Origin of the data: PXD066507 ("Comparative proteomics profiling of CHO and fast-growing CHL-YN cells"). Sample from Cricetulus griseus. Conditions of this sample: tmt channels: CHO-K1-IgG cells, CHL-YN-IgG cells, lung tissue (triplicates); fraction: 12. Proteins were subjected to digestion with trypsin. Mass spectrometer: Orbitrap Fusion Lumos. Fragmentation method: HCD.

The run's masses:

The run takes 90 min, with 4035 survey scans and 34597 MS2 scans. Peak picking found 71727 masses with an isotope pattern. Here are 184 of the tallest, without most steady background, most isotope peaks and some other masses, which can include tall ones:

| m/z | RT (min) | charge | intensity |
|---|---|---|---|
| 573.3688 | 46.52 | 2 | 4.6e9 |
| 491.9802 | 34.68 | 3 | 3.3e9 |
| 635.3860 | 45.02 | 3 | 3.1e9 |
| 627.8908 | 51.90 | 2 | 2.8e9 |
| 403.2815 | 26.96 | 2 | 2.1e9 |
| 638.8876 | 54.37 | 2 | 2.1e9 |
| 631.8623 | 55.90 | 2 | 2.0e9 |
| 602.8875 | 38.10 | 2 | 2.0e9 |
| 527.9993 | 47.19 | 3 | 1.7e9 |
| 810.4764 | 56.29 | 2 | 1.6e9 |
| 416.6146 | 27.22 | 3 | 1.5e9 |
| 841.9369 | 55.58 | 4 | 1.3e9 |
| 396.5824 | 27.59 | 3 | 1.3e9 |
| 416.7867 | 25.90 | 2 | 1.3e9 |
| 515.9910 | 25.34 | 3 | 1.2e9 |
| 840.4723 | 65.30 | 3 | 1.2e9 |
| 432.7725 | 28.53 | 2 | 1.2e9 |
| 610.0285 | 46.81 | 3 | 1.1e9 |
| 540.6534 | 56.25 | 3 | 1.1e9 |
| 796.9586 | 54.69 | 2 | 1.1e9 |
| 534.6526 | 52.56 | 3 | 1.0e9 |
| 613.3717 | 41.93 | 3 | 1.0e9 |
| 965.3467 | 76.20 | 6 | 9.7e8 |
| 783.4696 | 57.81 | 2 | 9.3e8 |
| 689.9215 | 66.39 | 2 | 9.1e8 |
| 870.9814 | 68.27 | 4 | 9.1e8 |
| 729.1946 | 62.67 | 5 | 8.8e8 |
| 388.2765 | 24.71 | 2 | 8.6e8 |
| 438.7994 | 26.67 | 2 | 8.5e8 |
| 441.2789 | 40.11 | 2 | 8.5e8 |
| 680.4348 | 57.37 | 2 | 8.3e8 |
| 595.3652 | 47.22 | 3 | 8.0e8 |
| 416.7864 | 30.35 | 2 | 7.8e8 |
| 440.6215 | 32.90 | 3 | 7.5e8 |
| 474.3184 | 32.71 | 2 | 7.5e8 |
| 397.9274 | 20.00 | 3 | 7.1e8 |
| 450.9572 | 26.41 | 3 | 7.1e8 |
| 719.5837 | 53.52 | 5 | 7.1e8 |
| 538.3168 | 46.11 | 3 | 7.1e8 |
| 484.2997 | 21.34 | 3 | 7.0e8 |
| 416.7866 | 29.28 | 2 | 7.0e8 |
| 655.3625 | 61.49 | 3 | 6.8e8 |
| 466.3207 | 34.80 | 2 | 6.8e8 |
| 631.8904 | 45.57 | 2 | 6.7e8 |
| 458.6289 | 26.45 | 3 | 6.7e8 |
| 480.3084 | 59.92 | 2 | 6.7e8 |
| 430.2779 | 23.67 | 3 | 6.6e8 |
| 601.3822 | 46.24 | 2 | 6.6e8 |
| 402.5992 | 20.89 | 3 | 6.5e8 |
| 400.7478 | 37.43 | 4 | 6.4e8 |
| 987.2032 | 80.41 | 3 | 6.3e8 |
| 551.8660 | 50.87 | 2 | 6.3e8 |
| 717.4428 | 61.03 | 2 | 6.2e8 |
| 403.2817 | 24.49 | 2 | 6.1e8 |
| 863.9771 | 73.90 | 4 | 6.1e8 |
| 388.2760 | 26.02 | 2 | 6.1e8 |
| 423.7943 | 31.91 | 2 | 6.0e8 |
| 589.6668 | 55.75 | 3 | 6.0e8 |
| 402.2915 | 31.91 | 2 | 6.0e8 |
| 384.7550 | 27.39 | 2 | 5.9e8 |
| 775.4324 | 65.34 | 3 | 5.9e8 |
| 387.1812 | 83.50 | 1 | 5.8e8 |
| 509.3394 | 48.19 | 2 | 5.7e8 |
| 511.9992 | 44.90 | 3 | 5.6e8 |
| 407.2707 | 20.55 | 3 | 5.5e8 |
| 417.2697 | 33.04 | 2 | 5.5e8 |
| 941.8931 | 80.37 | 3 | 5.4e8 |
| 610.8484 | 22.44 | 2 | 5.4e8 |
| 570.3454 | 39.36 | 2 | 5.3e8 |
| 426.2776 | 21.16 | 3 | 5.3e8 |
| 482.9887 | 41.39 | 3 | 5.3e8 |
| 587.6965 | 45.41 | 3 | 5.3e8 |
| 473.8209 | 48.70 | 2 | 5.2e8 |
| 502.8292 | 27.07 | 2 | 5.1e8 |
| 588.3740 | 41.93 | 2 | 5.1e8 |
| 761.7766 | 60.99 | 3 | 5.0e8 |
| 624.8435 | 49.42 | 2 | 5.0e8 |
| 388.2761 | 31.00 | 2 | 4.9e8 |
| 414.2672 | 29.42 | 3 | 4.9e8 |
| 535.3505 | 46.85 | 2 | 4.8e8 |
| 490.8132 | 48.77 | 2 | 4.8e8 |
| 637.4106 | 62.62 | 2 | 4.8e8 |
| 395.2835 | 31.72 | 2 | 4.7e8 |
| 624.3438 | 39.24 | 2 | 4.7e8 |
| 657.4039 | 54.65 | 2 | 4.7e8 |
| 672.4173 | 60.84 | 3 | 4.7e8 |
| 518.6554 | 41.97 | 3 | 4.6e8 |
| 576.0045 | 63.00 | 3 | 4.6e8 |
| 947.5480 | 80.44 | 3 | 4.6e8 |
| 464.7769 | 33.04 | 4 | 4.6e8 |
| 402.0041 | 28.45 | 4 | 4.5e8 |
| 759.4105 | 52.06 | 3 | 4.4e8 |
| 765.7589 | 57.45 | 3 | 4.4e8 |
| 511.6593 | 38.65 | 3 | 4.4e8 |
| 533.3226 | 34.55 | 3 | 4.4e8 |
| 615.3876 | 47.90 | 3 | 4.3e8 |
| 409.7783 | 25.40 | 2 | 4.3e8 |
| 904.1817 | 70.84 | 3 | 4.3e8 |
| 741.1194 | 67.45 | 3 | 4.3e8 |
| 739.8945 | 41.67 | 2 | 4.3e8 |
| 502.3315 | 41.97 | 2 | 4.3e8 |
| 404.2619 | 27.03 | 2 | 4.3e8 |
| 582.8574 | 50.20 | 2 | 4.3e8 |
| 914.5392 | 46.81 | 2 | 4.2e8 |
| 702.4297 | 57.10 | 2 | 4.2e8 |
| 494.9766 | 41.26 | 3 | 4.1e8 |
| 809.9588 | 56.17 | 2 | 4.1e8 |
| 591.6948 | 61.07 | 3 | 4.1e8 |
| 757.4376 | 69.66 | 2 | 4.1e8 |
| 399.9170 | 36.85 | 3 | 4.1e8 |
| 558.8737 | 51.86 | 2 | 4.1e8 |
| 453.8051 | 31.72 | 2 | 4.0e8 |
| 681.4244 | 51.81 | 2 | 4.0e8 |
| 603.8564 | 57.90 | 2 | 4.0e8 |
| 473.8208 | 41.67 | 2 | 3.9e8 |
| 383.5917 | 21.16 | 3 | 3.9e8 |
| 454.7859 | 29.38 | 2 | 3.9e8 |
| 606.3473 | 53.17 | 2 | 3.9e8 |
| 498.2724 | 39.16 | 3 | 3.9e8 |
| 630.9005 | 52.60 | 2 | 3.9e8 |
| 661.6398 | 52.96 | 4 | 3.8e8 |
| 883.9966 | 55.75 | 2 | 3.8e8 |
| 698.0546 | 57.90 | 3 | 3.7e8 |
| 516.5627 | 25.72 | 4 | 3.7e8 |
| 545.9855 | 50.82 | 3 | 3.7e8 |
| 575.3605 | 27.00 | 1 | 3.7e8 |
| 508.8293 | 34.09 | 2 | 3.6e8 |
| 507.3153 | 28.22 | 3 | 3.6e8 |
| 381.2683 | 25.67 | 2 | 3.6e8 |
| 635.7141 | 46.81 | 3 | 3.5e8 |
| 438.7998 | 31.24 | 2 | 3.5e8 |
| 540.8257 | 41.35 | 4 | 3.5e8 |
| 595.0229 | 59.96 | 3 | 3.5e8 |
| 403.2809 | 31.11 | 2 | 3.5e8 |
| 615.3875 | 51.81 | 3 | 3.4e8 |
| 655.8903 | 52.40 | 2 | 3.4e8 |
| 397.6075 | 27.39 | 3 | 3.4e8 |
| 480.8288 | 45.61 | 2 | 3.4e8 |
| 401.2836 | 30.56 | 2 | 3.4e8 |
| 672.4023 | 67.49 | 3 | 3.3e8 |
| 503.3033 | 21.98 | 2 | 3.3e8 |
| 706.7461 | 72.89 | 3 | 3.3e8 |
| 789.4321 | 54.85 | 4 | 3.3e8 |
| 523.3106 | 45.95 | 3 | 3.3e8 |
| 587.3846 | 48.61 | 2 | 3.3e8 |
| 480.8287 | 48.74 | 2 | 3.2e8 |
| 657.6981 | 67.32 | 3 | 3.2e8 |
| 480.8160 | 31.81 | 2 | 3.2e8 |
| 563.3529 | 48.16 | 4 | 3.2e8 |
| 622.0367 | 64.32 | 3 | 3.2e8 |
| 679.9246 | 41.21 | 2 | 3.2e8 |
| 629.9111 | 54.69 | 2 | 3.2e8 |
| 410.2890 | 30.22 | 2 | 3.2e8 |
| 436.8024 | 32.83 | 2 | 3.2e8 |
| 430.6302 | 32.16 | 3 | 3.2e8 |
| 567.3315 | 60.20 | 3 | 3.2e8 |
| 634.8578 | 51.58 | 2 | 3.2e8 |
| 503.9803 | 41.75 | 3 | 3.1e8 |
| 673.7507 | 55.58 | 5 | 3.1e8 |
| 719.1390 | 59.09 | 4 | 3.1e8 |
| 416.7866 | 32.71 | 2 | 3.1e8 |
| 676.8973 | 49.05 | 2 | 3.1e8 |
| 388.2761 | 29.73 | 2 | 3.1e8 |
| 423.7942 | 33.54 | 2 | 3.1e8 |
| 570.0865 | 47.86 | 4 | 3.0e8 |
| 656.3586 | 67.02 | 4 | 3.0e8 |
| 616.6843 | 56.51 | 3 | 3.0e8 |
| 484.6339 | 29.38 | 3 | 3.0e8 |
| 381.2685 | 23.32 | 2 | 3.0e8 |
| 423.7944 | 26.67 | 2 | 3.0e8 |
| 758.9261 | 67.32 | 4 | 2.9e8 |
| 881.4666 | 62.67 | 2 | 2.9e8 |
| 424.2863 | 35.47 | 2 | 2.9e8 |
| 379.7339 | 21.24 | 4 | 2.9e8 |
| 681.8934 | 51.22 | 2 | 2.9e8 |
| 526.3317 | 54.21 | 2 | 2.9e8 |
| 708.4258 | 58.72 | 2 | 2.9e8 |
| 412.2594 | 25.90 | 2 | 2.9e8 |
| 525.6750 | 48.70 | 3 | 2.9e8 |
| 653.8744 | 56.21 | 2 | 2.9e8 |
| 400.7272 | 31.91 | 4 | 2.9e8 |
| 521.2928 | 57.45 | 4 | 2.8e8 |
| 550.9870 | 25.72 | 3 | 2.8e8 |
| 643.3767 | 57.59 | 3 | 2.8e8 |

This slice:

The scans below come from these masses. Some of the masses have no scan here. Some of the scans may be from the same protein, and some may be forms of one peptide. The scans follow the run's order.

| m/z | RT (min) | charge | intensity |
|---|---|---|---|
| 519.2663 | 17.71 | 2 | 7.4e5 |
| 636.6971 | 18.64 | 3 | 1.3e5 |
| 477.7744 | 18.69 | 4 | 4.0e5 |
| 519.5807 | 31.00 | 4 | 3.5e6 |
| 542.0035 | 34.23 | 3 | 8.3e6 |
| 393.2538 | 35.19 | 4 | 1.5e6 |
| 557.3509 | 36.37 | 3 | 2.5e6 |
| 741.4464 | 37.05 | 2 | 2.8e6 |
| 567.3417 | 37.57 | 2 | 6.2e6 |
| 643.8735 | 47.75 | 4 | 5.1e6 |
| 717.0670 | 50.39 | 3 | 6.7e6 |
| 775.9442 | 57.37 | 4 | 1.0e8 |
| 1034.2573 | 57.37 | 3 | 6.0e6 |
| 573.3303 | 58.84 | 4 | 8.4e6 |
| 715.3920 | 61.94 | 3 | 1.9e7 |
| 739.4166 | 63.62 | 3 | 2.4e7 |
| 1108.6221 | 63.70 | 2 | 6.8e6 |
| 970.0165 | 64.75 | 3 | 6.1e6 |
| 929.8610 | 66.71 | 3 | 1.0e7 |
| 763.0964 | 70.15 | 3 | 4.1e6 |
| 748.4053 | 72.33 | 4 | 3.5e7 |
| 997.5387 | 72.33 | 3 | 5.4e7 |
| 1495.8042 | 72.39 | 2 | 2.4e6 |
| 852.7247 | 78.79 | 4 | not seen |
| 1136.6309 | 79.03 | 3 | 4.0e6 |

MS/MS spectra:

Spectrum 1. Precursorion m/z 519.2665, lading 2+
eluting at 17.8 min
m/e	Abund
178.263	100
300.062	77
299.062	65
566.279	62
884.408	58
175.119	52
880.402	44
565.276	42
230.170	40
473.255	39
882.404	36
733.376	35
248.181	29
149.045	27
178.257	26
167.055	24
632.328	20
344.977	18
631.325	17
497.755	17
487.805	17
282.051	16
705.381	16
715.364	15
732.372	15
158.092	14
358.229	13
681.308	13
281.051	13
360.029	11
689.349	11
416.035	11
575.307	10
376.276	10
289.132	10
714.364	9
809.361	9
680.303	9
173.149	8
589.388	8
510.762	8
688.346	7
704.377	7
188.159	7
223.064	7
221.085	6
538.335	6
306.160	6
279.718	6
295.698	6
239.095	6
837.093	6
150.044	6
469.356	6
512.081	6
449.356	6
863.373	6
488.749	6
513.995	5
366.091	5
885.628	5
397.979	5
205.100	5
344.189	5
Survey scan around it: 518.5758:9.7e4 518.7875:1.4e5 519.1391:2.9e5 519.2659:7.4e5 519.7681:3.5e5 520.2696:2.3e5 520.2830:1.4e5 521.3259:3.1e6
Possible identities:
- [+229.1629]-QDTGTMR | fairly high, 95%
From: Protein deltex-1-like protein (H671_4g12325, A0A061I7J4)
Fragment annotation: y1-NH3 at 158.092; y1 at 175.119; whole tag at 230.170; y2-NH3 at 289.132; y2 at 306.160; b1 at 358.229; b2 at 473.255; y5 at 565.276; b4 at 631.325; y6 at 680.303; a5 at 704.377; b5-H2O at 714.364; b5 at 732.372

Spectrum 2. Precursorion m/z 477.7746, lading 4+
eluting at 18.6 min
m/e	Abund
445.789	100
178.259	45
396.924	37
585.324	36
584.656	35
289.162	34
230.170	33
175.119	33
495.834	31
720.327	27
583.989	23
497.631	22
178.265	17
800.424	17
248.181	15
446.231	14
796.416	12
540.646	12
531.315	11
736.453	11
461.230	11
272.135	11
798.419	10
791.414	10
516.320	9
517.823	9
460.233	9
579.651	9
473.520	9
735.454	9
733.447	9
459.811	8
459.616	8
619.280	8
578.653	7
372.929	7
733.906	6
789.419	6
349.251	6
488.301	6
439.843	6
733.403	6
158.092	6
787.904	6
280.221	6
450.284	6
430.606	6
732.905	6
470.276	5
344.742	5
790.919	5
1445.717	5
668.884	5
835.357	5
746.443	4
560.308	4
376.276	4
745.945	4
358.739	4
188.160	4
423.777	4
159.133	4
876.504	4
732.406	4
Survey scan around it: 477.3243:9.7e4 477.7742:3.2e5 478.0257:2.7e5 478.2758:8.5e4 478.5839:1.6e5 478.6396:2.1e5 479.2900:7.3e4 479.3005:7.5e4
Possible identities:
- [+229.1629]-K[+229.1629]EK[+229.1629]DTSNENR | high, 99%
From: SUZ12 polycomb repressive complex 2 subunit (Suz12, A0A8C2LZF2)
Fragment annotation: y1-NH3 at 158.092; y1 at 175.119; whole tag at 230.170; y2-NH3 at 272.135; y2 at 289.162; b2 2+ at 358.739; b4 3+ at 396.924; b5 3+ at 430.606; b6 3+ at 459.616; parent-NH3 4+ at 473.520; b7 3+ at 497.631; b8 3+ at 540.646; y5 at 619.280; y6 at 720.327; b7 2+ at 745.945; b7 2+ isotope at 746.443; y7 at 835.357

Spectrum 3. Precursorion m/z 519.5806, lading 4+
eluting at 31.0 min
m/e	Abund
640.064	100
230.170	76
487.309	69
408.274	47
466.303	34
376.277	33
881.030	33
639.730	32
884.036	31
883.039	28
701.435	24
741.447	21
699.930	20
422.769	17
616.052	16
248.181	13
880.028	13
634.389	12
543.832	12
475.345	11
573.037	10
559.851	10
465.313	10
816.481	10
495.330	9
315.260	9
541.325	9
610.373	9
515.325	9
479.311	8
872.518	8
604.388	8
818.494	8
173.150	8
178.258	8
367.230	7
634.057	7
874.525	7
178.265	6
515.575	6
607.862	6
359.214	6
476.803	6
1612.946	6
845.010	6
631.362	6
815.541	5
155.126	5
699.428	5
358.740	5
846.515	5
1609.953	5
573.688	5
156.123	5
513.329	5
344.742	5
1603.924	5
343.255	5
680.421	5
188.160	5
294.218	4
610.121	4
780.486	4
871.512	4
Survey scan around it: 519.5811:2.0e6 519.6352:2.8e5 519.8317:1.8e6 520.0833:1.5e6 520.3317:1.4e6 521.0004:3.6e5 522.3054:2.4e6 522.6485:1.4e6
Possible identities:
- [+229.1629]-EK[+229.1629]QIEQQK[+229.1629]K[+229.1629] | fairly high, 90%
From: ATPase, H+ transporting, lysosomal V1 subunit E1 (Atp6v1e1, A0A8C2MES9)
Fragment annotation: whole tag at 230.170; b2 2+ at 358.740; b1 at 359.214; y1 at 376.277; b3 2+ at 422.769; b4 2+ at 479.311; y4 2+ at 495.330; parent-NH3 4+ at 515.325; parent-NH3 4+ isotope at 515.575; b5 2+ at 543.832; y5 2+ at 559.851; y8 3+ at 573.037; b6 2+ at 607.862; y7 2+ at 680.421

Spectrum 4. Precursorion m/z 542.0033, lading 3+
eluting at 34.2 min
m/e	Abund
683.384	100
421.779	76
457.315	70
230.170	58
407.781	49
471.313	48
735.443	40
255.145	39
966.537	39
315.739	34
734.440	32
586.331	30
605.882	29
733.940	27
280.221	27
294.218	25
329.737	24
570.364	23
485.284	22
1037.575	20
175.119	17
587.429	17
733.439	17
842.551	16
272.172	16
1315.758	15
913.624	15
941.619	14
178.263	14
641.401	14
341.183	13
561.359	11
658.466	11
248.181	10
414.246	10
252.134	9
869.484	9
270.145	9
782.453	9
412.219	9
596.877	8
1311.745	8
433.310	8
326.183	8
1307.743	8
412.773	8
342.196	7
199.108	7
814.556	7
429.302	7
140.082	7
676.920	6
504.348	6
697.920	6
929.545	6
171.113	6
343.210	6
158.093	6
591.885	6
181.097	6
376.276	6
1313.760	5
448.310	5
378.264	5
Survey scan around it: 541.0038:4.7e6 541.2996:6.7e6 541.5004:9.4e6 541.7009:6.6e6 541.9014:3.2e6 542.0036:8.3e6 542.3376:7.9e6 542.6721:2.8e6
Possible identities:
- [+229.1629]-K[+229.1629]APSVPTAAAPR | high, 99%
From: Cytoplasmic 60S subunit biogenesis factor ZNF622 (H671_2g5611, A0A061IK39)
Fragment annotation: y1-NH3 at 158.093; int(PT-CO) at 171.113; y1 at 175.119; int(PT-H2O) at 181.097; int(PT) at 199.108; whole tag at 230.170; int(PTA-H2O) at 252.134; y2-NH3 at 255.145; int(PTA) at 270.145; y2 at 272.172; b1 2+ at 294.218; y3-NH3 at 326.183; b2 2+ at 329.737; int(PTAA) at 341.183; y7 2+ at 342.196; y3 at 343.210; b3 2+ at 378.264; int(PTAAA) at 412.219; b4-H2O 2+ at 412.773; y4 at 414.246; b4 2+ at 421.779; b5 2+ at 471.313; y5 at 485.284; b7-H2O 2+ at 561.359; b7 2+ at 570.364; y6 at 586.331; b1 at 587.429; b8-H2O 2+ at 596.877; b8 2+ at 605.882; b9 2+ at 641.401; b2 at 658.466; b10 2+ at 676.920; y7 at 683.384; y8 at 782.453; a4 at 814.556; b4 at 842.551; y9 at 869.484; a5 at 913.624; b5 at 941.619; y10 at 966.537; y11 at 1037.575

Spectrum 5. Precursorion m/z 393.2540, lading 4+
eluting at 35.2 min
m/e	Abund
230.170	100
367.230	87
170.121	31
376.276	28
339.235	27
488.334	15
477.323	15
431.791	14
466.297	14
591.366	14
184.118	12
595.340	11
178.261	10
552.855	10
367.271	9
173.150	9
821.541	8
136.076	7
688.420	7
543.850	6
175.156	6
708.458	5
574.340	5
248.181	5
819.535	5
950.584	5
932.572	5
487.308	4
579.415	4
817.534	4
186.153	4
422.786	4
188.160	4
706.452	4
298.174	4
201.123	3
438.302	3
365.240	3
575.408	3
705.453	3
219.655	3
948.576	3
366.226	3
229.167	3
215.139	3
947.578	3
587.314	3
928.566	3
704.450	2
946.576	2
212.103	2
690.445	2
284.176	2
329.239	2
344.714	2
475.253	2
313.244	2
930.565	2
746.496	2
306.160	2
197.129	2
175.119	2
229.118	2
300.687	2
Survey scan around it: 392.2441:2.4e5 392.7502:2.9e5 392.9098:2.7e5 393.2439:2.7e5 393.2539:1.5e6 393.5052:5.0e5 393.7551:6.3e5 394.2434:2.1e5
Possible identities:
- [+229.1629]-HVELEK[+229.1629]K[+229.1629] | high, 99%
From: Cytoplasmic 60S subunit biogenesis factor ZNF622 (H671_2g5611, A0A061IK39)
Fragment annotation: b1 2+ at 184.118; int(VE-CO) at 201.123; int(VE) at 229.118; whole tag at 230.170; b3 2+ at 298.174; a1 at 339.235; b1 at 367.230; y2 2+ at 367.271; y1 at 376.276; y3-H2O 2+ at 422.786; y3 2+ at 431.791; a2 at 438.302; b2 at 466.297; int(EK[+229.1629]) at 487.308; y4 2+ at 488.334; y5-H2O 2+ at 543.850; y5 2+ at 552.855; b3 at 595.340

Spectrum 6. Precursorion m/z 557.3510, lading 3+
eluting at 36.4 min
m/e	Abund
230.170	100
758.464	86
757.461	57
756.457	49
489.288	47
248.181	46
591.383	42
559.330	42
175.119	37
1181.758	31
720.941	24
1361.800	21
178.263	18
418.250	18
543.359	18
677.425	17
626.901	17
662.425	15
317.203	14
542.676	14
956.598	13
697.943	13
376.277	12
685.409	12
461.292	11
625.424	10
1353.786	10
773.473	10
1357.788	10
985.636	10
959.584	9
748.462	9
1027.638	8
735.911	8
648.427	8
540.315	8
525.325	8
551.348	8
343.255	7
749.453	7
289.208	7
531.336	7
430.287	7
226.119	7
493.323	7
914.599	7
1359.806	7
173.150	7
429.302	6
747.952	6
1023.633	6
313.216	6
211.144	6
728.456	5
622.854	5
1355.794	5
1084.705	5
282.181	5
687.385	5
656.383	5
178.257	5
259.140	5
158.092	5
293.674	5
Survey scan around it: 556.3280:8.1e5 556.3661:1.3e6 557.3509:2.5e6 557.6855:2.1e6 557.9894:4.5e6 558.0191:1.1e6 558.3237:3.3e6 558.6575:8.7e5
Possible identities:
- [+229.1629]-STAPVAK[+229.1629]PLATR | high, 99%
From: SUZ12 polycomb repressive complex 2 subunit (Suz12, A0A8C2LZF2)
Fragment annotation: y1-NH3 at 158.092; y1 at 175.119; whole tag at 230.170; y2-NH3 at 259.140; int(PLA) at 282.181; a1 at 289.208; b1 at 317.203; b2 at 418.250; a3 at 461.292; b3 at 489.288; y7 2+ at 493.323; y5-NH3 at 540.315; parent-H2O 3+ at 551.348; y9 2+ at 591.383; int(PVAK[+229.1629]) at 625.424; y10 2+ at 626.901; b9 2+ at 662.425; y11 2+ at 677.425; b5 at 685.409; b10 2+ at 697.943; b11 2+ at 748.462; y6 at 914.599; y7 at 985.636; y8 at 1084.705; y9 at 1181.758

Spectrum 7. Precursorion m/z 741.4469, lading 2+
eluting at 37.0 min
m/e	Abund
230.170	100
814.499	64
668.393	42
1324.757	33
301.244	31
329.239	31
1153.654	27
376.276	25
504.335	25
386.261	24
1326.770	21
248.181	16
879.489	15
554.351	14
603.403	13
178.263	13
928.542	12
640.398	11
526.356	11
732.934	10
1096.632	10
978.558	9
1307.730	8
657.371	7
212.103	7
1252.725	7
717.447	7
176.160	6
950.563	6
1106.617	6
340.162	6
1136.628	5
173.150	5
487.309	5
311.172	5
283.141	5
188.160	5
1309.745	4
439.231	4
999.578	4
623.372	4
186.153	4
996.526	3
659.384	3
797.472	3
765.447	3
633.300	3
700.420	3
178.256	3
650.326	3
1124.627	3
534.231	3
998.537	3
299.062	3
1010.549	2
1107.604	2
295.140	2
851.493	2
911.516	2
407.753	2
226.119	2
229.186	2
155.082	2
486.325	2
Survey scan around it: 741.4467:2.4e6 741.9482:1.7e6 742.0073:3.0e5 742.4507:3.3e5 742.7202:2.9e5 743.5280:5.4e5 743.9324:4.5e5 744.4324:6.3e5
Possible identities:
- [+229.1629]-VGPANPNVQK[+229.1629] | high, 99%
From: Carbonic anhydrase (H671_2g6156, A0A061IF07)
Fragment annotation: int(GP) at 155.082; int(NP) at 212.103; int(GPA) at 226.119; whole tag at 230.170; int(PAN) at 283.141; a1 at 301.244; int(PNV) at 311.172; b1 at 329.239; int(GPAN) at 340.162; y1 at 376.276; b2 at 386.261; y5 2+ at 407.753; int(PNVQ) at 439.231; y2-H2O at 486.325; y2-NH3 at 487.309; y2 at 504.335; a4 at 526.356; b4 at 554.351; y3 at 603.403; a5 at 640.398; b5 at 668.393; y4-NH3 at 700.420; y4 at 717.447; parent-NH3 2+ at 732.934; b6 at 765.447; y5-NH3 at 797.472; y5 at 814.499; a7 at 851.493; b7 at 879.489; y6-NH3 at 911.516; y6 at 928.542; a8 at 950.563; b8 at 978.558; y7 at 999.578; y8 at 1096.632; b9 at 1106.617; y9-NH3 at 1136.628; y9 at 1153.654

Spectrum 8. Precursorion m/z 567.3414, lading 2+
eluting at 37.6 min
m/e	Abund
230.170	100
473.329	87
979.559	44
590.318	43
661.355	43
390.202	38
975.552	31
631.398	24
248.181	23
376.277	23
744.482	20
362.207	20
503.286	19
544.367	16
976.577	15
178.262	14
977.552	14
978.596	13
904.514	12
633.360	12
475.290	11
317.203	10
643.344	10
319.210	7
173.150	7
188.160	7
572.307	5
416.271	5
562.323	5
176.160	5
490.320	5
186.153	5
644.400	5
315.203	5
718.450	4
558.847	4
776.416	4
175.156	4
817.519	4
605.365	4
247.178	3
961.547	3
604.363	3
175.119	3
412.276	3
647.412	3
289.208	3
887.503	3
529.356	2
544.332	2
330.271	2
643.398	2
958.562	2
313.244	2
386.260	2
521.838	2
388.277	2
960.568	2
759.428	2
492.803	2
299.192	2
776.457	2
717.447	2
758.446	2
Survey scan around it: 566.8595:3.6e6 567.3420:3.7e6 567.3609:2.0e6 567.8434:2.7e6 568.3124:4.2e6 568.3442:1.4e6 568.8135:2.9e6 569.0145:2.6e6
Possible identities:
- [+229.1629]-SGVGMPK[+229.1629] | low, 60%
From: ATP-dependent DNA helicase (A0A8C2QFT8), if the peptide is right
Fragment annotation: whole tag at 230.170; a1 at 289.208; b1 at 317.203; y1 at 376.277; y2 at 473.329; a5 at 633.360; b5-H2O at 643.344; b5 at 661.355

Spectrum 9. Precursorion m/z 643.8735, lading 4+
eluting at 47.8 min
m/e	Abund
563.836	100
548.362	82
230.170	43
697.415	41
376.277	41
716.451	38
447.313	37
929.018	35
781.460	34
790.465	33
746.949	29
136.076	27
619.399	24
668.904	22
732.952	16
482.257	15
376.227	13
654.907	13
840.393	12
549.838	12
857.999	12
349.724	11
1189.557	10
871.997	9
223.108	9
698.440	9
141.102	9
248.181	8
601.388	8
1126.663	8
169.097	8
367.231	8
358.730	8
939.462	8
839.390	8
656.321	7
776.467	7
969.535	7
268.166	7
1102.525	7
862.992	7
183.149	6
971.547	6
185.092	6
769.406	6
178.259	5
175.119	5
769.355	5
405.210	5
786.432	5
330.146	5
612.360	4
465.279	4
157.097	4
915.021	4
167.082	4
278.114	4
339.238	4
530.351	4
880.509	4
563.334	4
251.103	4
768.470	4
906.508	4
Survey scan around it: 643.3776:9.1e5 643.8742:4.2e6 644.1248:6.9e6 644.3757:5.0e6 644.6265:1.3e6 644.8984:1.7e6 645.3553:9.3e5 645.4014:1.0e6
Possible identities:
- [+229.1629]-HDSSLK[+229.1629]PIGVSYNPATAK[+229.1629] | high, 99%
From: Carbonic anhydrase (H671_2g6156, A0A061IF07)
Fragment annotation: imm(Y) at 136.076; int(PA-CO) at 141.102; int(GV) at 157.097; int(PA) at 169.097; int(SY-CO) at 223.108; whole tag at 230.170; int(SY) at 251.103; int(PIG) at 268.166; int(YN) at 278.114; a1 at 339.238; y5-H2O 2+ at 349.724; y5 2+ at 358.730; b1 at 367.231; b6 3+ at 376.227; y1 at 376.277; y2 at 447.313; b9 3+ at 465.279; b2 at 482.257; y3-H2O at 530.351; y3 at 548.362; b6 2+ at 563.836; y4-H2O at 601.388; b7 2+ at 612.360; y4 at 619.399; b4 at 656.321; b8 2+ at 668.904; b9 2+ at 697.415; y5-H2O at 698.440; y5 at 716.451; b10 2+ at 746.949; b5 at 769.406; b11-H2O 2+ at 781.460; b11 2+ at 790.465; b12-H2O 2+ at 862.992; b12 2+ at 871.997; b13 2+ at 929.018; b6 at 1126.663

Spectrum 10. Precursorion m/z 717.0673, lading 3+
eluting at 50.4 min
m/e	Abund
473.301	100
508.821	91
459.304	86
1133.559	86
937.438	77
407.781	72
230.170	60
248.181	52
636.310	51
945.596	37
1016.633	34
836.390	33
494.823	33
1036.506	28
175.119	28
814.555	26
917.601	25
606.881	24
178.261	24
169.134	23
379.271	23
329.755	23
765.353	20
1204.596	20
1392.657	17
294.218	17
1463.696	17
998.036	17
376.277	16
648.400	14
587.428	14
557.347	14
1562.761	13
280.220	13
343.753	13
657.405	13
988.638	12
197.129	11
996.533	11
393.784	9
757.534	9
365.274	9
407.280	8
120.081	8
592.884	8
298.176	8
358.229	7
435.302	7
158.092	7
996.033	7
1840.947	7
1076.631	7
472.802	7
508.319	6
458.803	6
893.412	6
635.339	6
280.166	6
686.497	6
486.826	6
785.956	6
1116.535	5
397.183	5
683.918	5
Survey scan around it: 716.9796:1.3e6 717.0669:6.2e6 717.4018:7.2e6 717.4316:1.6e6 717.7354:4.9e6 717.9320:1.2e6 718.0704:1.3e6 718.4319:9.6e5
Possible identities:
- [+229.1629]-K[+229.1629]VAGMAPVTAEGFQER | high, 99%
From: Cytoplasmic 60S subunit biogenesis factor ZNF622 (H671_2g5611, A0A061IK39)
Fragment annotation: imm(F) at 120.081; y1-NH3 at 158.092; int(PV-CO) at 169.134; y1 at 175.119; int(PV) at 197.129; whole tag at 230.170; int(PVT-H2O) at 280.166; b1 2+ at 294.218; int(PVT) at 298.176; b2 2+ at 343.753; b3 2+ at 379.271; b4 2+ at 407.781; b5 2+ at 473.301; b6 2+ at 508.821; b7 2+ at 557.347; b1 at 587.428; b8 2+ at 606.881; y5 at 636.310; b9-H2O 2+ at 648.400; b9 2+ at 657.405; b10-H2O 2+ at 683.918; b2 at 686.497; b3 at 757.534; y6 at 765.353; b12 2+ at 785.956; b4 at 814.555; y7 at 836.390; a5 at 917.601; y8 at 937.438; b5 at 945.596; a6 at 988.638; b6 at 1016.633; y9 at 1036.506; y10-NH3 at 1116.535; y10 at 1133.559; y11 at 1204.596; y13 at 1392.657; y14 at 1463.696; y15 at 1562.761

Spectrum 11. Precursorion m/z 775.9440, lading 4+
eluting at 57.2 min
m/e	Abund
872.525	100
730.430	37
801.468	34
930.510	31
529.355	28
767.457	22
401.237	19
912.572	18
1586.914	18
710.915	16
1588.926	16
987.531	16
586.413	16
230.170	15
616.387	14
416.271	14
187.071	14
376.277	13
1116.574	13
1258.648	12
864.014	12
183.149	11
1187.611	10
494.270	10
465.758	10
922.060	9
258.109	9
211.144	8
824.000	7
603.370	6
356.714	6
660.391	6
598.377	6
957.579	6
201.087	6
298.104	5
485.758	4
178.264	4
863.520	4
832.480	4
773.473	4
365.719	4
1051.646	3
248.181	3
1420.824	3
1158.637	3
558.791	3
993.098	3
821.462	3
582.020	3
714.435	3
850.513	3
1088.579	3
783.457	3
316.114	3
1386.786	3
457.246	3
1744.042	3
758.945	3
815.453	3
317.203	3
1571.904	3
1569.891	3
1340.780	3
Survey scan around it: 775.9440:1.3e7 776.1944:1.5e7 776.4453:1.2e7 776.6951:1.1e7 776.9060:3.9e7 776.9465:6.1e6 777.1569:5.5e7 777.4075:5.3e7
Possible identities:
- [+229.1629]-SVLSNAEGEAAVPILTNHRPTQPLK[+229.1629] | high, 99%
From: Carbonic anhydrase (H671_2g6156, A0A061IF07)
Fragment annotation: int(PI-CO) at 183.149; int(EG) at 187.071; int(AE) at 201.087; int(PI) at 211.144; whole tag at 230.170; int(AEG) at 258.109; int(EGE-H2O) at 298.104; int(EGE) at 316.114; b1 at 317.203; y1 at 376.277; b2 at 416.271; b3 at 529.355; y13 3+ at 582.020; y3 at 586.413; b4-H2O at 598.377; y8 2+ at 603.370; b4 at 616.387; y9 2+ at 660.391; y10 2+ at 710.915; b5 at 730.430; y11-NH3 2+ at 758.945; y11 2+ at 767.457; a6 at 773.473; b6-H2O at 783.457; b6 at 801.468; y12 2+ at 824.000; y13-H2O 2+ at 863.520; y13-NH3 2+ at 864.014; y13 2+ at 872.525; y6 at 912.572; y14 2+ at 922.060; b7 at 930.510; y15 2+ at 957.579; b8 at 987.531; y16 2+ at 993.098; y7-NH3 at 1051.646; a9 at 1088.579; b9 at 1116.574; b10 at 1187.611; b11 at 1258.648; y10 at 1420.824; y13 at 1744.042

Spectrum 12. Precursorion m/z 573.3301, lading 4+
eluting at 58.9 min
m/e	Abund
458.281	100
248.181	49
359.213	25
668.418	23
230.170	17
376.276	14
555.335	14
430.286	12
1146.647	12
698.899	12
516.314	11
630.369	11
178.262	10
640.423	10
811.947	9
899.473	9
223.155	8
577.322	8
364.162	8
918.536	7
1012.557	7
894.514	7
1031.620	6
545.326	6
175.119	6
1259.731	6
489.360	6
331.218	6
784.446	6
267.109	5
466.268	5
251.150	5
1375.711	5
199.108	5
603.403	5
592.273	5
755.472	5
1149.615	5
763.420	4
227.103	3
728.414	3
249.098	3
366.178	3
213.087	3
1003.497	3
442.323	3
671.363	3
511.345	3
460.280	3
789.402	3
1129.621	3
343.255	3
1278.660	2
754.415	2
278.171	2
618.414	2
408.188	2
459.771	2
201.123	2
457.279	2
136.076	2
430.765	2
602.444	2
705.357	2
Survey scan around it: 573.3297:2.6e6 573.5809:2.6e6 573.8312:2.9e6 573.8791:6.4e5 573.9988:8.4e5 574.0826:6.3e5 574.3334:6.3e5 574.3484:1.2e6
Possible identities:
- [+229.1629]-LVGQQYLHDALGEFIK[+229.1629] picked at isotope +1 | medium, 80%
From: Ras GTPase-activating protein nGAP-like protein (H671_5g15045, A0A061HYI1), if the peptide is right
Fragment annotation: imm(Y) at 136.076; whole tag at 230.170; b1 at 343.255; y1 at 376.276; b2 at 442.323; y2 at 489.360; y3-H2O at 618.414; b12-NH3 2+ at 754.415; b6 at 918.536; b7 at 1031.620

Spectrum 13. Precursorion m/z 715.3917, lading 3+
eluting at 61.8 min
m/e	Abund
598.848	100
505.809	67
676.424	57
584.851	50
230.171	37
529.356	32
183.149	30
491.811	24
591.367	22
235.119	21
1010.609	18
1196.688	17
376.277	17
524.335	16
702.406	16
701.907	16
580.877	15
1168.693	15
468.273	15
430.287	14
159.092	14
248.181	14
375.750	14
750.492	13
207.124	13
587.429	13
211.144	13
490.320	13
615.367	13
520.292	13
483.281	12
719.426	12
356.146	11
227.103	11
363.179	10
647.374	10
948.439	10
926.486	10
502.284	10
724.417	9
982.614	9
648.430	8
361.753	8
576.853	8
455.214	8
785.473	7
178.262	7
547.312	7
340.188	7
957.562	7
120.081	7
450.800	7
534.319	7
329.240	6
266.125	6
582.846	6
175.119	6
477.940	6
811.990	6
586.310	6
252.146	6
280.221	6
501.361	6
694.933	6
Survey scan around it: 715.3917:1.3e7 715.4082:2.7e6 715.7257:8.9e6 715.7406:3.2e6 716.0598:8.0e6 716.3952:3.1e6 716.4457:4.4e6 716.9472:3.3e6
Possible identities:
- [+229.1629]-K[+229.1629]YPYWPHQPIEDL | high, 99%
From: ATP synthase peripheral stalk subunit d, mitochondrial (Atp5pd, G3GTF9)
Fragment annotation: imm(W) at 159.092; whole tag at 230.171; int(PIE) at 340.188; int(PHQ) at 363.179; b2 2+ at 375.750; int(PIED) at 455.214; b4 2+ at 505.809; y5 at 586.310; b1 at 587.429; b5 2+ at 598.848; b6 2+ at 647.374; b2 at 750.492; a4 at 982.614; b4 at 1010.609; a5 at 1168.693; b5 at 1196.688

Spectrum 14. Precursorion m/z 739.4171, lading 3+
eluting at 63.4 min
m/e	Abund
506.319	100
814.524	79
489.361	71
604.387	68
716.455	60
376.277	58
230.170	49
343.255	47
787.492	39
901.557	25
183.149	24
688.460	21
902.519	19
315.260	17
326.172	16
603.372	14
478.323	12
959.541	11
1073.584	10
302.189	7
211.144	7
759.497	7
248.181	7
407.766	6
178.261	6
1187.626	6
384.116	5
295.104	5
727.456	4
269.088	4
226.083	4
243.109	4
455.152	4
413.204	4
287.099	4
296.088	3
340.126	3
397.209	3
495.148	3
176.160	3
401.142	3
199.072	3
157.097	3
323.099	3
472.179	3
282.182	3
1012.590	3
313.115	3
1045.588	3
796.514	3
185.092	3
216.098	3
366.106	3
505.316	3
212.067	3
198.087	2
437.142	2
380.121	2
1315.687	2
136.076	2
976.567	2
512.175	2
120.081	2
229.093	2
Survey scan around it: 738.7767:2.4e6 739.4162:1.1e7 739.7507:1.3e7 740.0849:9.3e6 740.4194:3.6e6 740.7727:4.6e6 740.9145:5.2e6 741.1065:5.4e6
Possible identities:
- [+229.1629]-LYPIAN[+0.9840]GNNQSPIDIK[+229.1629] | high, 99%
From: Carbonic anhydrase (H671_2g6156, A0A061IF07)
Fragment annotation: imm(Y) at 136.076; int(SP-CO) at 157.097; int(PI-CO) at 183.149; int(SP) at 185.092; int(QS-H2O) at 198.087; int(PI) at 211.144; int(QS) at 216.098; int(NN) at 229.093; whole tag at 230.170; int(NQ) at 243.109; int(PIA) at 282.182; int(N[+0.9840]GN) at 287.099; a1 at 315.260; int(PID) at 326.172; b1 at 343.255; y1 at 376.277; int(PIAN[+0.9840]) at 397.209; int(N[+0.9840]GNN) at 401.142; y5 2+ at 407.766; int(SPID) at 413.204; a2 at 478.323; y2 at 489.361; b2 at 506.319; b3 at 603.372; y3 at 604.387; a4 at 688.460; b4 at 716.455; a5 at 759.497; b5 at 787.492; y5-H2O at 796.514; y5 at 814.524; y6 at 901.557; b6 at 902.519; b7 at 959.541; y7-NH3 at 1012.590; a8 at 1045.588; b8 at 1073.584; b9 at 1187.626; b10 at 1315.687

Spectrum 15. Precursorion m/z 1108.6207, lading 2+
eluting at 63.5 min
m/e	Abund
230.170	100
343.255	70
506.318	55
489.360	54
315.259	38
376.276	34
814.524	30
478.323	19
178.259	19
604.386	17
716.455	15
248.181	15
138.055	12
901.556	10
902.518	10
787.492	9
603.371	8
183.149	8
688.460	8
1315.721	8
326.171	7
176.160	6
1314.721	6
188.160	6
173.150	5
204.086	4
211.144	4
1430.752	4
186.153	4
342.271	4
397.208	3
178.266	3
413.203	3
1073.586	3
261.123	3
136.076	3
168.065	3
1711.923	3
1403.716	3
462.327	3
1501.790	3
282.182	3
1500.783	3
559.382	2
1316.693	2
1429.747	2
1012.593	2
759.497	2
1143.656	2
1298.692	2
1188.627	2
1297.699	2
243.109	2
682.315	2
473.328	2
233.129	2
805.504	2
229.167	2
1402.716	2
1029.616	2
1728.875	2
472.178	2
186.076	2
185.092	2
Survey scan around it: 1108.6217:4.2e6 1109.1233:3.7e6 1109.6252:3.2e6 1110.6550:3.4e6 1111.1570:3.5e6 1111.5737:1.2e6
Same neutral mass as scan 14, at another charge and at about the same time. The peaks in common include that scan's b5, b6, b8, y1, y2, y3, y5 and y6.
Possible identities:
- [+229.1629]-LYPIAN[+0.9840]GNNQSPIDIK[+229.1629] | high, 99%
From: Carbonic anhydrase (H671_2g6156, A0A061IF07)
Fragment annotation: imm(Y) at 136.076; int(PI-CO) at 183.149; int(SP) at 185.092; int(PI) at 211.144; whole tag at 230.170; int(YP-CO) at 233.129; int(NQ) at 243.109; int(YP) at 261.123; int(PIA) at 282.182; a1 at 315.259; int(PID) at 326.171; b1 at 343.255; y1 at 376.276; int(PIAN[+0.9840]) at 397.208; int(SPID) at 413.203; a2 at 478.323; y2 at 489.360; b2 at 506.318; b3 at 603.371; y3 at 604.386; a4 at 688.460; b4 at 716.455; a5 at 759.497; b5 at 787.492; y5 at 814.524; y6 at 901.556; b6 at 902.518; y7-NH3 at 1012.593; y7 at 1029.616; b8 at 1073.586; y8 at 1143.656; y10 at 1314.721; y10 isotope at 1315.721; b11 at 1402.716; b11 isotope at 1403.716; y11 at 1429.747; y12 at 1500.783; y12 isotope at 1501.790

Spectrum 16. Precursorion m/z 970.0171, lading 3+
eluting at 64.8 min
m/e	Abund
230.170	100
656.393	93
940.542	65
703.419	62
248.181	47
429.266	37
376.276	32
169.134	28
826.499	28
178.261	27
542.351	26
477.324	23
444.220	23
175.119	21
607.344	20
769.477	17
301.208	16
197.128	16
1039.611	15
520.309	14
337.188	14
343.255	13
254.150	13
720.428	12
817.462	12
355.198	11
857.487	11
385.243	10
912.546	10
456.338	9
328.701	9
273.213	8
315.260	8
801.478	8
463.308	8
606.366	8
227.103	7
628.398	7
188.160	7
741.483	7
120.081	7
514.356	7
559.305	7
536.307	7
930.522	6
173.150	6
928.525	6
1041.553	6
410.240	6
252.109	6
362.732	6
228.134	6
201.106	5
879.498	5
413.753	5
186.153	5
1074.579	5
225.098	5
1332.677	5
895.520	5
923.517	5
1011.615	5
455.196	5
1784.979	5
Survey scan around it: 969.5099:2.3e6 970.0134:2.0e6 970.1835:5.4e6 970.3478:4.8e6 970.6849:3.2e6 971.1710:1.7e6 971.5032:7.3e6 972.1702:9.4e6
Possible identities: not identified

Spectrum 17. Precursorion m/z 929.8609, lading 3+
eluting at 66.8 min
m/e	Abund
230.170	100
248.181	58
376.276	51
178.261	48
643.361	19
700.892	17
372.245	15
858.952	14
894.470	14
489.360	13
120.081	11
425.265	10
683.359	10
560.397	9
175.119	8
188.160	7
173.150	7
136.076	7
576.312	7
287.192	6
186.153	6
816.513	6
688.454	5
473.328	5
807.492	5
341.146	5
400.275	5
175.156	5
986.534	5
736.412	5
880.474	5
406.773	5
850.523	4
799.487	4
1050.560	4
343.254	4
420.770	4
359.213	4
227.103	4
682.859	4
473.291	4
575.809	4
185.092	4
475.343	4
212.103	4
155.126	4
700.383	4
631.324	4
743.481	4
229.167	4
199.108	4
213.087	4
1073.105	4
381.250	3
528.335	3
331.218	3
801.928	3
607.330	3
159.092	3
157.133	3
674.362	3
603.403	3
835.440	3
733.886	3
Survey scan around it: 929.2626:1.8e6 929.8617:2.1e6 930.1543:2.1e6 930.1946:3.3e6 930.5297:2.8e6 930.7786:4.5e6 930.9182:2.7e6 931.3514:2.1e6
Possible identities:
- [+229.1629]-GLGADGLDK[+229.1629]DAMNAAIQQAIK[+229.1629] | high, 99%
From: Cytoplasmic 60S subunit biogenesis factor ZNF622 (H671_2g5611, A0A061IK39)
Fragment annotation: whole tag at 230.170; b1 at 287.192; y1 at 376.276; b2 at 400.275; y2 at 489.360; b4 at 528.335; y3 at 560.397; b5 at 643.361; y4 at 688.454; b6 at 700.383; b10 2+ at 700.892; b11 2+ at 736.412; y5-NH3 at 799.487; b12 2+ at 801.928; y5 at 816.513; b13 2+ at 858.952; b14 2+ at 894.470; b16 2+ at 986.534; b17 2+ at 1050.560; y16 2+ at 1073.105

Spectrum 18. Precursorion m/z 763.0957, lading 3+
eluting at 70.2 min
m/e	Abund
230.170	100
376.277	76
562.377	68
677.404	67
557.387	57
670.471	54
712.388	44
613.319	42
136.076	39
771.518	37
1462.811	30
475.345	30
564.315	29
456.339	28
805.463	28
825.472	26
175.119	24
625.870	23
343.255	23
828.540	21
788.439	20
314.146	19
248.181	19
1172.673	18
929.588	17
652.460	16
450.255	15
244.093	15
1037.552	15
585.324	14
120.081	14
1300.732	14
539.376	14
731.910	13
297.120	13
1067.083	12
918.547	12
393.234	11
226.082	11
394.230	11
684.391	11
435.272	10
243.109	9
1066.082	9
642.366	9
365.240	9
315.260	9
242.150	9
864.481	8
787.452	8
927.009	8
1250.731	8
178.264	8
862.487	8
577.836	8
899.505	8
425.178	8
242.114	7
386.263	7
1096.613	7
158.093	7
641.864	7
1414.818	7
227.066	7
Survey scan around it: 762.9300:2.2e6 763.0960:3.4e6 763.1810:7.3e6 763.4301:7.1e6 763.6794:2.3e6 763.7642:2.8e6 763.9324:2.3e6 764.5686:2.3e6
Possible identities:
- [+229.1629]-YGYVLPDITK[+229.1629]DELFR | high, 99%
From: Large ribosomal subunit protein uL15m (Mrpl15, A0A3L7I9A7)
Fragment annotation: imm(F) at 120.081; imm(Y) at 136.076; y1-NH3 at 158.093; y1 at 175.119; whole tag at 230.170; a1 at 365.240; b1 at 393.234; y3 at 435.272; b2 at 450.255; y4 at 564.315; a3 at 585.324; b3 at 613.319; y8 2+ at 625.870; a4 at 684.391; b4 at 712.388; y10 2+ at 731.910; b5 at 825.472; b11 2+ at 862.487; int(PDITK[+229.1629]D) at 899.505; b12 2+ at 927.009; b7 at 1037.552; y8 at 1250.731; y10 at 1462.811

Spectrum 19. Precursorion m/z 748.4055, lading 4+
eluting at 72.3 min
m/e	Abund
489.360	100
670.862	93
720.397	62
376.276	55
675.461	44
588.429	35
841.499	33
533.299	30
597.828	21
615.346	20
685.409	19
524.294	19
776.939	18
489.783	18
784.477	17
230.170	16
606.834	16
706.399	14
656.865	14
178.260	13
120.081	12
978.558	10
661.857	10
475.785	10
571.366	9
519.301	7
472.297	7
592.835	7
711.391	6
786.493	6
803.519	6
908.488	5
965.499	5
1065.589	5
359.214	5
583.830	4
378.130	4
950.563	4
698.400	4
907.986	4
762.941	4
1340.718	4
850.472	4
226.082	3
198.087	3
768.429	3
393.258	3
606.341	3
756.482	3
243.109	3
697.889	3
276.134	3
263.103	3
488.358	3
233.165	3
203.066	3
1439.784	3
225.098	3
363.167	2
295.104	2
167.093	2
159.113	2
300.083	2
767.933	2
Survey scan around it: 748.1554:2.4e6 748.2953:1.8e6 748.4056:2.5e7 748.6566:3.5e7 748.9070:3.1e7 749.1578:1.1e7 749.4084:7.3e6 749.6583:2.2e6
Possible identities:
- [+229.1629]-EIVNVGHSFQVLFDDSGNQSVLK[+229.1629] | high, 99%
From: Carbonic anhydrase (H671_2g6156, A0A061IF07)
Fragment annotation: imm(F) at 120.081; int(DS) at 203.066; int(HS) at 225.098; whole tag at 230.170; int(NQ) at 243.109; int(FD) at 263.103; int(FQ) at 276.134; b1 at 359.214; int(SFQ) at 363.167; y1 at 376.276; int(FDD) at 378.130; y5-H2O 2+ at 393.258; b2 at 472.297; y2 at 489.360; b7 2+ at 489.783; b8-H2O 2+ at 524.294; b8 2+ at 533.299; b3 at 571.366; y3 at 588.429; b9-H2O 2+ at 597.828; b9 2+ at 606.834; b10-H2O 2+ at 661.857; b10 2+ at 670.862; y4 at 675.461; b4 at 685.409; b11-H2O 2+ at 711.391; b11 2+ at 720.397; a5 at 756.482; b12-H2O 2+ at 767.933; b12-NH3 2+ at 768.429; b12 2+ at 776.939; b5 at 784.477; y5-NH3 at 786.493; y5 at 803.519; b6 at 841.499; b13 2+ at 850.472; b14 2+ at 907.986; b14 2+ isotope at 908.488; a7 at 950.563; b15 2+ at 965.499; b7 at 978.558; b8 at 1065.589; b10 at 1340.718; b11 at 1439.784

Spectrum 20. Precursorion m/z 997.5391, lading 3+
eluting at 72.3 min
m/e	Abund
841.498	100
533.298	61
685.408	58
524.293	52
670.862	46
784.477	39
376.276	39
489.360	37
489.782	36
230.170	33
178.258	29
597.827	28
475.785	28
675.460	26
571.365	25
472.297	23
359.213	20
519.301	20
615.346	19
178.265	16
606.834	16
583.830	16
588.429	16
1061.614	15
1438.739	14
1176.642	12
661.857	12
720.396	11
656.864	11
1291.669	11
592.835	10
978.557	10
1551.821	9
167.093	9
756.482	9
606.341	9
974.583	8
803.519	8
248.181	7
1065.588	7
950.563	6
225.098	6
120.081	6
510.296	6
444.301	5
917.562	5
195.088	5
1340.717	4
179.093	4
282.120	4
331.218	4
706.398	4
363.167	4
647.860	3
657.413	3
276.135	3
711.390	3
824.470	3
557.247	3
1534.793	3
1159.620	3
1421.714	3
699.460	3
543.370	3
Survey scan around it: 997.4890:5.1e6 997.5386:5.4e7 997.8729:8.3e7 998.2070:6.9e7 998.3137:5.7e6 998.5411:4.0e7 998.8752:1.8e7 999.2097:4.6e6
The same neutral mass as scan 19, in a different charge state and at about the same time. Shared peaks include that scan's b10, b10 2+, b11 2+, y1, y2, y3, y4 and y5.
Possible identities:
- [+229.1629]-EIVNVGHSFQVLFDDSGNQSVLK[+229.1629] | high, 99%
From: Carbonic anhydrase (H671_2g6156, A0A061IF07)
Fragment annotation: imm(F) at 120.081; int(GH-CO) at 167.093; int(GH) at 195.088; int(HS) at 225.098; whole tag at 230.170; int(FQ) at 276.135; int(GHS) at 282.120; a1 at 331.218; b1 at 359.213; int(SFQ) at 363.167; y1 at 376.276; a2 at 444.301; b2 at 472.297; y2 at 489.360; b7 2+ at 489.782; b8-H2O 2+ at 524.293; b8 2+ at 533.298; a3 at 543.370; b3 at 571.365; y3 at 588.429; b9-H2O 2+ at 597.827; b9 2+ at 606.834; a4 at 657.413; b10-H2O 2+ at 661.857; b10 2+ at 670.862; y4 at 675.460; b4 at 685.408; b11-H2O 2+ at 711.390; b11 2+ at 720.396; a5 at 756.482; b5 at 784.477; y5 at 803.519; b6-NH3 at 824.470; b6 at 841.498; y6 at 917.562; a7 at 950.563; y7 at 974.583; b7 at 978.557; y8 at 1061.614; b8 at 1065.588; y9-NH3 at 1159.620; y9 at 1176.642; y10 at 1291.669; b10 at 1340.717; y11-NH3 at 1421.714; y11 at 1438.739; y12-NH3 at 1534.793; y12 at 1551.821

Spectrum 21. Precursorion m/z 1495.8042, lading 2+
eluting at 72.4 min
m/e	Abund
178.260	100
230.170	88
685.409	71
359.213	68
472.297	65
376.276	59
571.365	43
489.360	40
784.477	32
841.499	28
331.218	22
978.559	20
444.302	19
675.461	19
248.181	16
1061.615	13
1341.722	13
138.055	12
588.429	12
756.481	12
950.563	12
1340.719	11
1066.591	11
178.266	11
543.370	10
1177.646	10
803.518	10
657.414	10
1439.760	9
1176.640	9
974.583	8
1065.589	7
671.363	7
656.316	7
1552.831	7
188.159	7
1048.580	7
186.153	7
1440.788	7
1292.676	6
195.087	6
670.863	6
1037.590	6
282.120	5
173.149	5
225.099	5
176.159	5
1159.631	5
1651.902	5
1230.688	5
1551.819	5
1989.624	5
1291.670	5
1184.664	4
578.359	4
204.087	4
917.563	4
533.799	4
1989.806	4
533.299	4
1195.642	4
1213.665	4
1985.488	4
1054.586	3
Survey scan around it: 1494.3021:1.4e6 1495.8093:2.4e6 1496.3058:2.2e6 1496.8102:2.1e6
The same neutral mass as scan 19, in a different charge state and at about the same time. The peaks in common include scan 19's b7, b8, b10, y1, y2, y3, y4 and y5.
Possible identities:
- [+229.1629]-EIVNVGHSFQVLFDDSGNQSVLK[+229.1629] | high, 99%
From: Carbonic anhydrase (H671_2g6156, A0A061IF07)
Fragment annotation: int(GH) at 195.087; int(HS) at 225.099; whole tag at 230.170; int(GHS) at 282.120; a1 at 331.218; b1 at 359.213; y1 at 376.276; a2 at 444.302; b2 at 472.297; y2 at 489.360; a3 at 543.370; b3 at 571.365; y3 at 588.429; a4 at 657.414; y4 at 675.461; b4 at 685.409; a5 at 756.481; b5 at 784.477; y5 at 803.518; b6 at 841.499; y6 at 917.563; a7 at 950.563; y7 at 974.583; b7 at 978.559; a8 at 1037.590; y8 at 1061.615; b8 at 1065.589; y9 at 1176.640; y9 isotope at 1177.646; b9-NH3 at 1195.642; y10 at 1291.670; y10 isotope at 1292.676; b10 at 1340.719; b10 isotope at 1341.722; y12 at 1551.819; y12 isotope at 1552.831

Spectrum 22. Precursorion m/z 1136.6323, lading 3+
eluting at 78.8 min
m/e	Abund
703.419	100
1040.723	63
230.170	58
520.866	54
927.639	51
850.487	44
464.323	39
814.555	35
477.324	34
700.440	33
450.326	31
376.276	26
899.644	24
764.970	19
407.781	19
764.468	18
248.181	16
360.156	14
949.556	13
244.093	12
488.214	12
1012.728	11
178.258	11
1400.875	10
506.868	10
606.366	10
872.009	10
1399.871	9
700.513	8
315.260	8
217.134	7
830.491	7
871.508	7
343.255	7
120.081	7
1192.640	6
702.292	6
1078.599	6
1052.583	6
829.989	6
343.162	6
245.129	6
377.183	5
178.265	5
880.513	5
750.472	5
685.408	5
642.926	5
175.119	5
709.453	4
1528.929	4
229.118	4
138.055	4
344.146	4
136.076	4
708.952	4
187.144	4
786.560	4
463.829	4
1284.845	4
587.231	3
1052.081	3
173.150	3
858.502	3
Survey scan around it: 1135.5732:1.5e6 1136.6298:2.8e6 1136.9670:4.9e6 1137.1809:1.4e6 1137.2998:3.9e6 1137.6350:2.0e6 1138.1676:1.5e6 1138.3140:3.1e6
Possible identities:
- [+229.1629]-IK[+229.1629]NIIPFDQMTIDDLNEVFPETK[+229.1629] | high, 99%
From: ATP synthase peripheral stalk subunit d, mitochondrial (Atp5pd, G3GTF9)
Fragment annotation: imm(F) at 120.081; int(PF-CO) at 217.134; int(ID) at 229.118; whole tag at 230.170; int(DQ) at 244.093; int(PF) at 245.129; a1 at 315.260; int(DLN) at 343.162; b1 at 343.255; int(IDD) at 344.146; int(PFD) at 360.156; y1 at 376.276; b3 2+ at 407.781; b4 2+ at 464.323; y2 at 477.324; int(PFDQ) at 488.214; b5 2+ at 520.866; y3 at 606.366; b7 2+ at 642.926; y4-H2O at 685.408; b8 2+ at 700.440; b2 at 700.513; y4 at 703.419; b9 2+ at 764.468; b9 2+ isotope at 764.970; a3 at 786.560; b3 at 814.555; b10 2+ at 829.989; b10 2+ isotope at 830.491; y5 at 850.487; b11-H2O 2+ at 871.508; b11-H2O 2+ isotope at 872.009; b11 2+ at 880.513; a4 at 899.644; b4 at 927.639; y6 at 949.556; a5 at 1012.728; b5 at 1040.723; b14 2+ at 1052.081; b14 2+ isotope at 1052.583; y7 at 1078.599; y8 at 1192.640; b7 at 1284.845; b8 at 1399.871; b8 isotope at 1400.875

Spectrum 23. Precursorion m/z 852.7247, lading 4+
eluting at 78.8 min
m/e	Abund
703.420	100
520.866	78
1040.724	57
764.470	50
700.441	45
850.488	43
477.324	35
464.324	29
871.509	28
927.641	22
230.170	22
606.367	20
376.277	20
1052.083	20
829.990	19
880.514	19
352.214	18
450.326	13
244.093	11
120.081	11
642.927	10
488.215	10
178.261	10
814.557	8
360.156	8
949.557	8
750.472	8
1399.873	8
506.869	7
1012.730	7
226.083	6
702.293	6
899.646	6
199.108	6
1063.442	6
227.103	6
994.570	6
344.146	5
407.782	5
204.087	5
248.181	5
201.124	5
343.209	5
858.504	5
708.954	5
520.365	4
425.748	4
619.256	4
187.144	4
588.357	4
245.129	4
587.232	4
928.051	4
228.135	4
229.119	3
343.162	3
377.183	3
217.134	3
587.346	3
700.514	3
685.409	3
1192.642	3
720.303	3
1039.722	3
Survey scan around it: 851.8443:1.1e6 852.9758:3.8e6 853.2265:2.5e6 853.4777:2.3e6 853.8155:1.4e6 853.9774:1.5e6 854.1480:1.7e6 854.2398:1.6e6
Same neutral mass as scan 22, at another charge and at about the same time. Recurring here: scan 22's b14 2+, y1, y2, y3, y4, y5, y6 and y8.
Possible identities:
- [+229.1629]-IK[+229.1629]NIIPFDQMTIDDLNEVFPETK[+229.1629] | high, 99%
From: ATP synthase peripheral stalk subunit d, mitochondrial (Atp5pd, G3GTF9)
Fragment annotation: imm(F) at 120.081; int(PE-CO) at 199.108; int(ID-CO) at 201.124; int(PF-CO) at 217.134; int(PE) at 227.103; int(NI) at 228.135; int(ID) at 229.119; whole tag at 230.170; int(DQ) at 244.093; int(PF) at 245.129; int(DLN) at 343.162; y4-H2O 2+ at 343.209; int(IDD) at 344.146; y4 2+ at 352.214; int(PFD) at 360.156; y1 at 376.277; b3 2+ at 407.782; y5 2+ at 425.748; b4 2+ at 464.324; y2 at 477.324; int(PFDQ) at 488.215; b5 2+ at 520.866; y3-H2O at 588.357; y3 at 606.367; int(PFDQM) at 619.256; b7 2+ at 642.927; y4-H2O at 685.409; b8 2+ at 700.441; b2 at 700.514; y4 at 703.420; int(PFDQMT) at 720.303; b9 2+ at 764.470; b3 at 814.557; b10 2+ at 829.990; y5 at 850.488; b11-H2O 2+ at 871.509; b11 2+ at 880.514; a4 at 899.646; b4 at 927.641; b12-H2O 2+ at 928.051; y6 at 949.557; b13 2+ at 994.570; a5 at 1012.730; b5 at 1040.724; b14 2+ at 1052.083; y8 at 1192.642; b8 at 1399.873

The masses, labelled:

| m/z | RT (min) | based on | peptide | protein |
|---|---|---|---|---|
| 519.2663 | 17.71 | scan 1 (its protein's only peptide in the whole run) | [+229.1629]-QDTGTMR | Protein deltex-1-like protein (A0A061I7J4) (rests on one peptide) |
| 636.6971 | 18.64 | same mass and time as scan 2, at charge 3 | [+229.1629]-K[+229.1629]EK[+229.1629]DTSNENR | Suz12 |
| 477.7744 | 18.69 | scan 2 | [+229.1629]-K[+229.1629]EK[+229.1629]DTSNENR | Suz12 |
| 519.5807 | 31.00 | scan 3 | [+229.1629]-EK[+229.1629]QIEQQK[+229.1629]K[+229.1629] | Atp6v1e1 |
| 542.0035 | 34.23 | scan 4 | [+229.1629]-K[+229.1629]APSVPTAAAPR | Cytoplasmic 60S subunit biogenesis factor ZNF622 (A0A061IK39) |
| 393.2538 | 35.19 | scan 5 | [+229.1629]-HVELEK[+229.1629]K[+229.1629] | Cytoplasmic 60S subunit biogenesis factor ZNF622 (A0A061IK39) |
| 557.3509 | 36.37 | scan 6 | [+229.1629]-STAPVAK[+229.1629]PLATR | Suz12 |
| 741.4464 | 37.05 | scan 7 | [+229.1629]-VGPANPNVQK[+229.1629] | Carbonic anhydrase (A0A061IF07) |
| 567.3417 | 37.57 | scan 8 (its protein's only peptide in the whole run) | [+229.1629]-SGVGMPK[+229.1629] (uncertain) | ATP-dependent DNA helicase (A0A8C2QFT8), if the peptide is right (rests on one peptide) |
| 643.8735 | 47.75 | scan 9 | [+229.1629]-HDSSLK[+229.1629]PIGVSYNPATAK[+229.1629] | Carbonic anhydrase (A0A061IF07) |
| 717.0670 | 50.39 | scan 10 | [+229.1629]-K[+229.1629]VAGMAPVTAEGFQER | Cytoplasmic 60S subunit biogenesis factor ZNF622 (A0A061IK39) |
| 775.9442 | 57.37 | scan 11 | [+229.1629]-SVLSNAEGEAAVPILTNHRPTQPLK[+229.1629] | Carbonic anhydrase (A0A061IF07) |
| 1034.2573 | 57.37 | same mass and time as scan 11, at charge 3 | [+229.1629]-SVLSNAEGEAAVPILTNHRPTQPLK[+229.1629] | Carbonic anhydrase (A0A061IF07) |
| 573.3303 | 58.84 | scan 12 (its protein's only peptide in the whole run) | [+229.1629]-LVGQQYLHDALGEFIK[+229.1629] picked at isotope +1 (uncertain) | Ras GTPase-activating protein nGAP-like protein (A0A061HYI1), if the peptide is right (rests on one peptide) |
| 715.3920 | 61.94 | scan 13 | [+229.1629]-K[+229.1629]YPYWPHQPIEDL | Atp5pd |
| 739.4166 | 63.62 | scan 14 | [+229.1629]-LYPIAN[+0.9840]GNNQSPIDIK[+229.1629] | Carbonic anhydrase (A0A061IF07) |
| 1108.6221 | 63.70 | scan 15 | [+229.1629]-LYPIAN[+0.9840]GNNQSPIDIK[+229.1629] | Carbonic anhydrase (A0A061IF07) |
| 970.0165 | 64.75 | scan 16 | unassigned | - |
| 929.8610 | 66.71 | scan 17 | [+229.1629]-GLGADGLDK[+229.1629]DAMNAAIQQAIK[+229.1629] | Cytoplasmic 60S subunit biogenesis factor ZNF622 (A0A061IK39) |
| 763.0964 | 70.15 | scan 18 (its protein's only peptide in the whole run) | [+229.1629]-YGYVLPDITK[+229.1629]DELFR | Mrpl15 (rests on one peptide) |
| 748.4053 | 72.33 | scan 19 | [+229.1629]-EIVNVGHSFQVLFDDSGNQSVLK[+229.1629] | Carbonic anhydrase (A0A061IF07) |
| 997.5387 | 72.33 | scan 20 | [+229.1629]-EIVNVGHSFQVLFDDSGNQSVLK[+229.1629] | Carbonic anhydrase (A0A061IF07) |
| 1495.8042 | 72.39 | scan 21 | [+229.1629]-EIVNVGHSFQVLFDDSGNQSVLK[+229.1629] | Carbonic anhydrase (A0A061IF07) |
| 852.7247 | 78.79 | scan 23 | [+229.1629]-IK[+229.1629]NIIPFDQMTIDDLNEVFPETK[+229.1629] | Atp5pd |
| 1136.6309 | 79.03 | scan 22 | [+229.1629]-IK[+229.1629]NIIPFDQMTIDDLNEVFPETK[+229.1629] | Atp5pd |

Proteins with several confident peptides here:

- Scans 2 and 6: 2 peptides of SUZ12 polycomb repressive complex 2 subunit (Suz12, A0A8C2LZF2). These scans cover residues 370-381 and 415-424 of its 740 residues.
- Scans 4, 5, 10 and 17: 4 peptides of Cytoplasmic 60S subunit biogenesis factor ZNF622 (H671_2g5611, A0A061IK39). These scans cover residues 35-50, 93-99, 119-139 and 148-159 of its 519 residues.
- Scans 7, 9, 11, 14, 15, 19, 20 and 21: 5 peptides of Carbonic anhydrase (H671_2g6156, A0A061IF07). These scans cover residues 22-37, 43-83, 153-162 and 231-255 of its 263 residues.
- Scans 13, 22 and 23: 2 peptides of ATP synthase peripheral stalk subunit d, mitochondrial (Atp5pd, G3GTF9). These scans cover residues 122-144 and 149-161 of its 161 residues.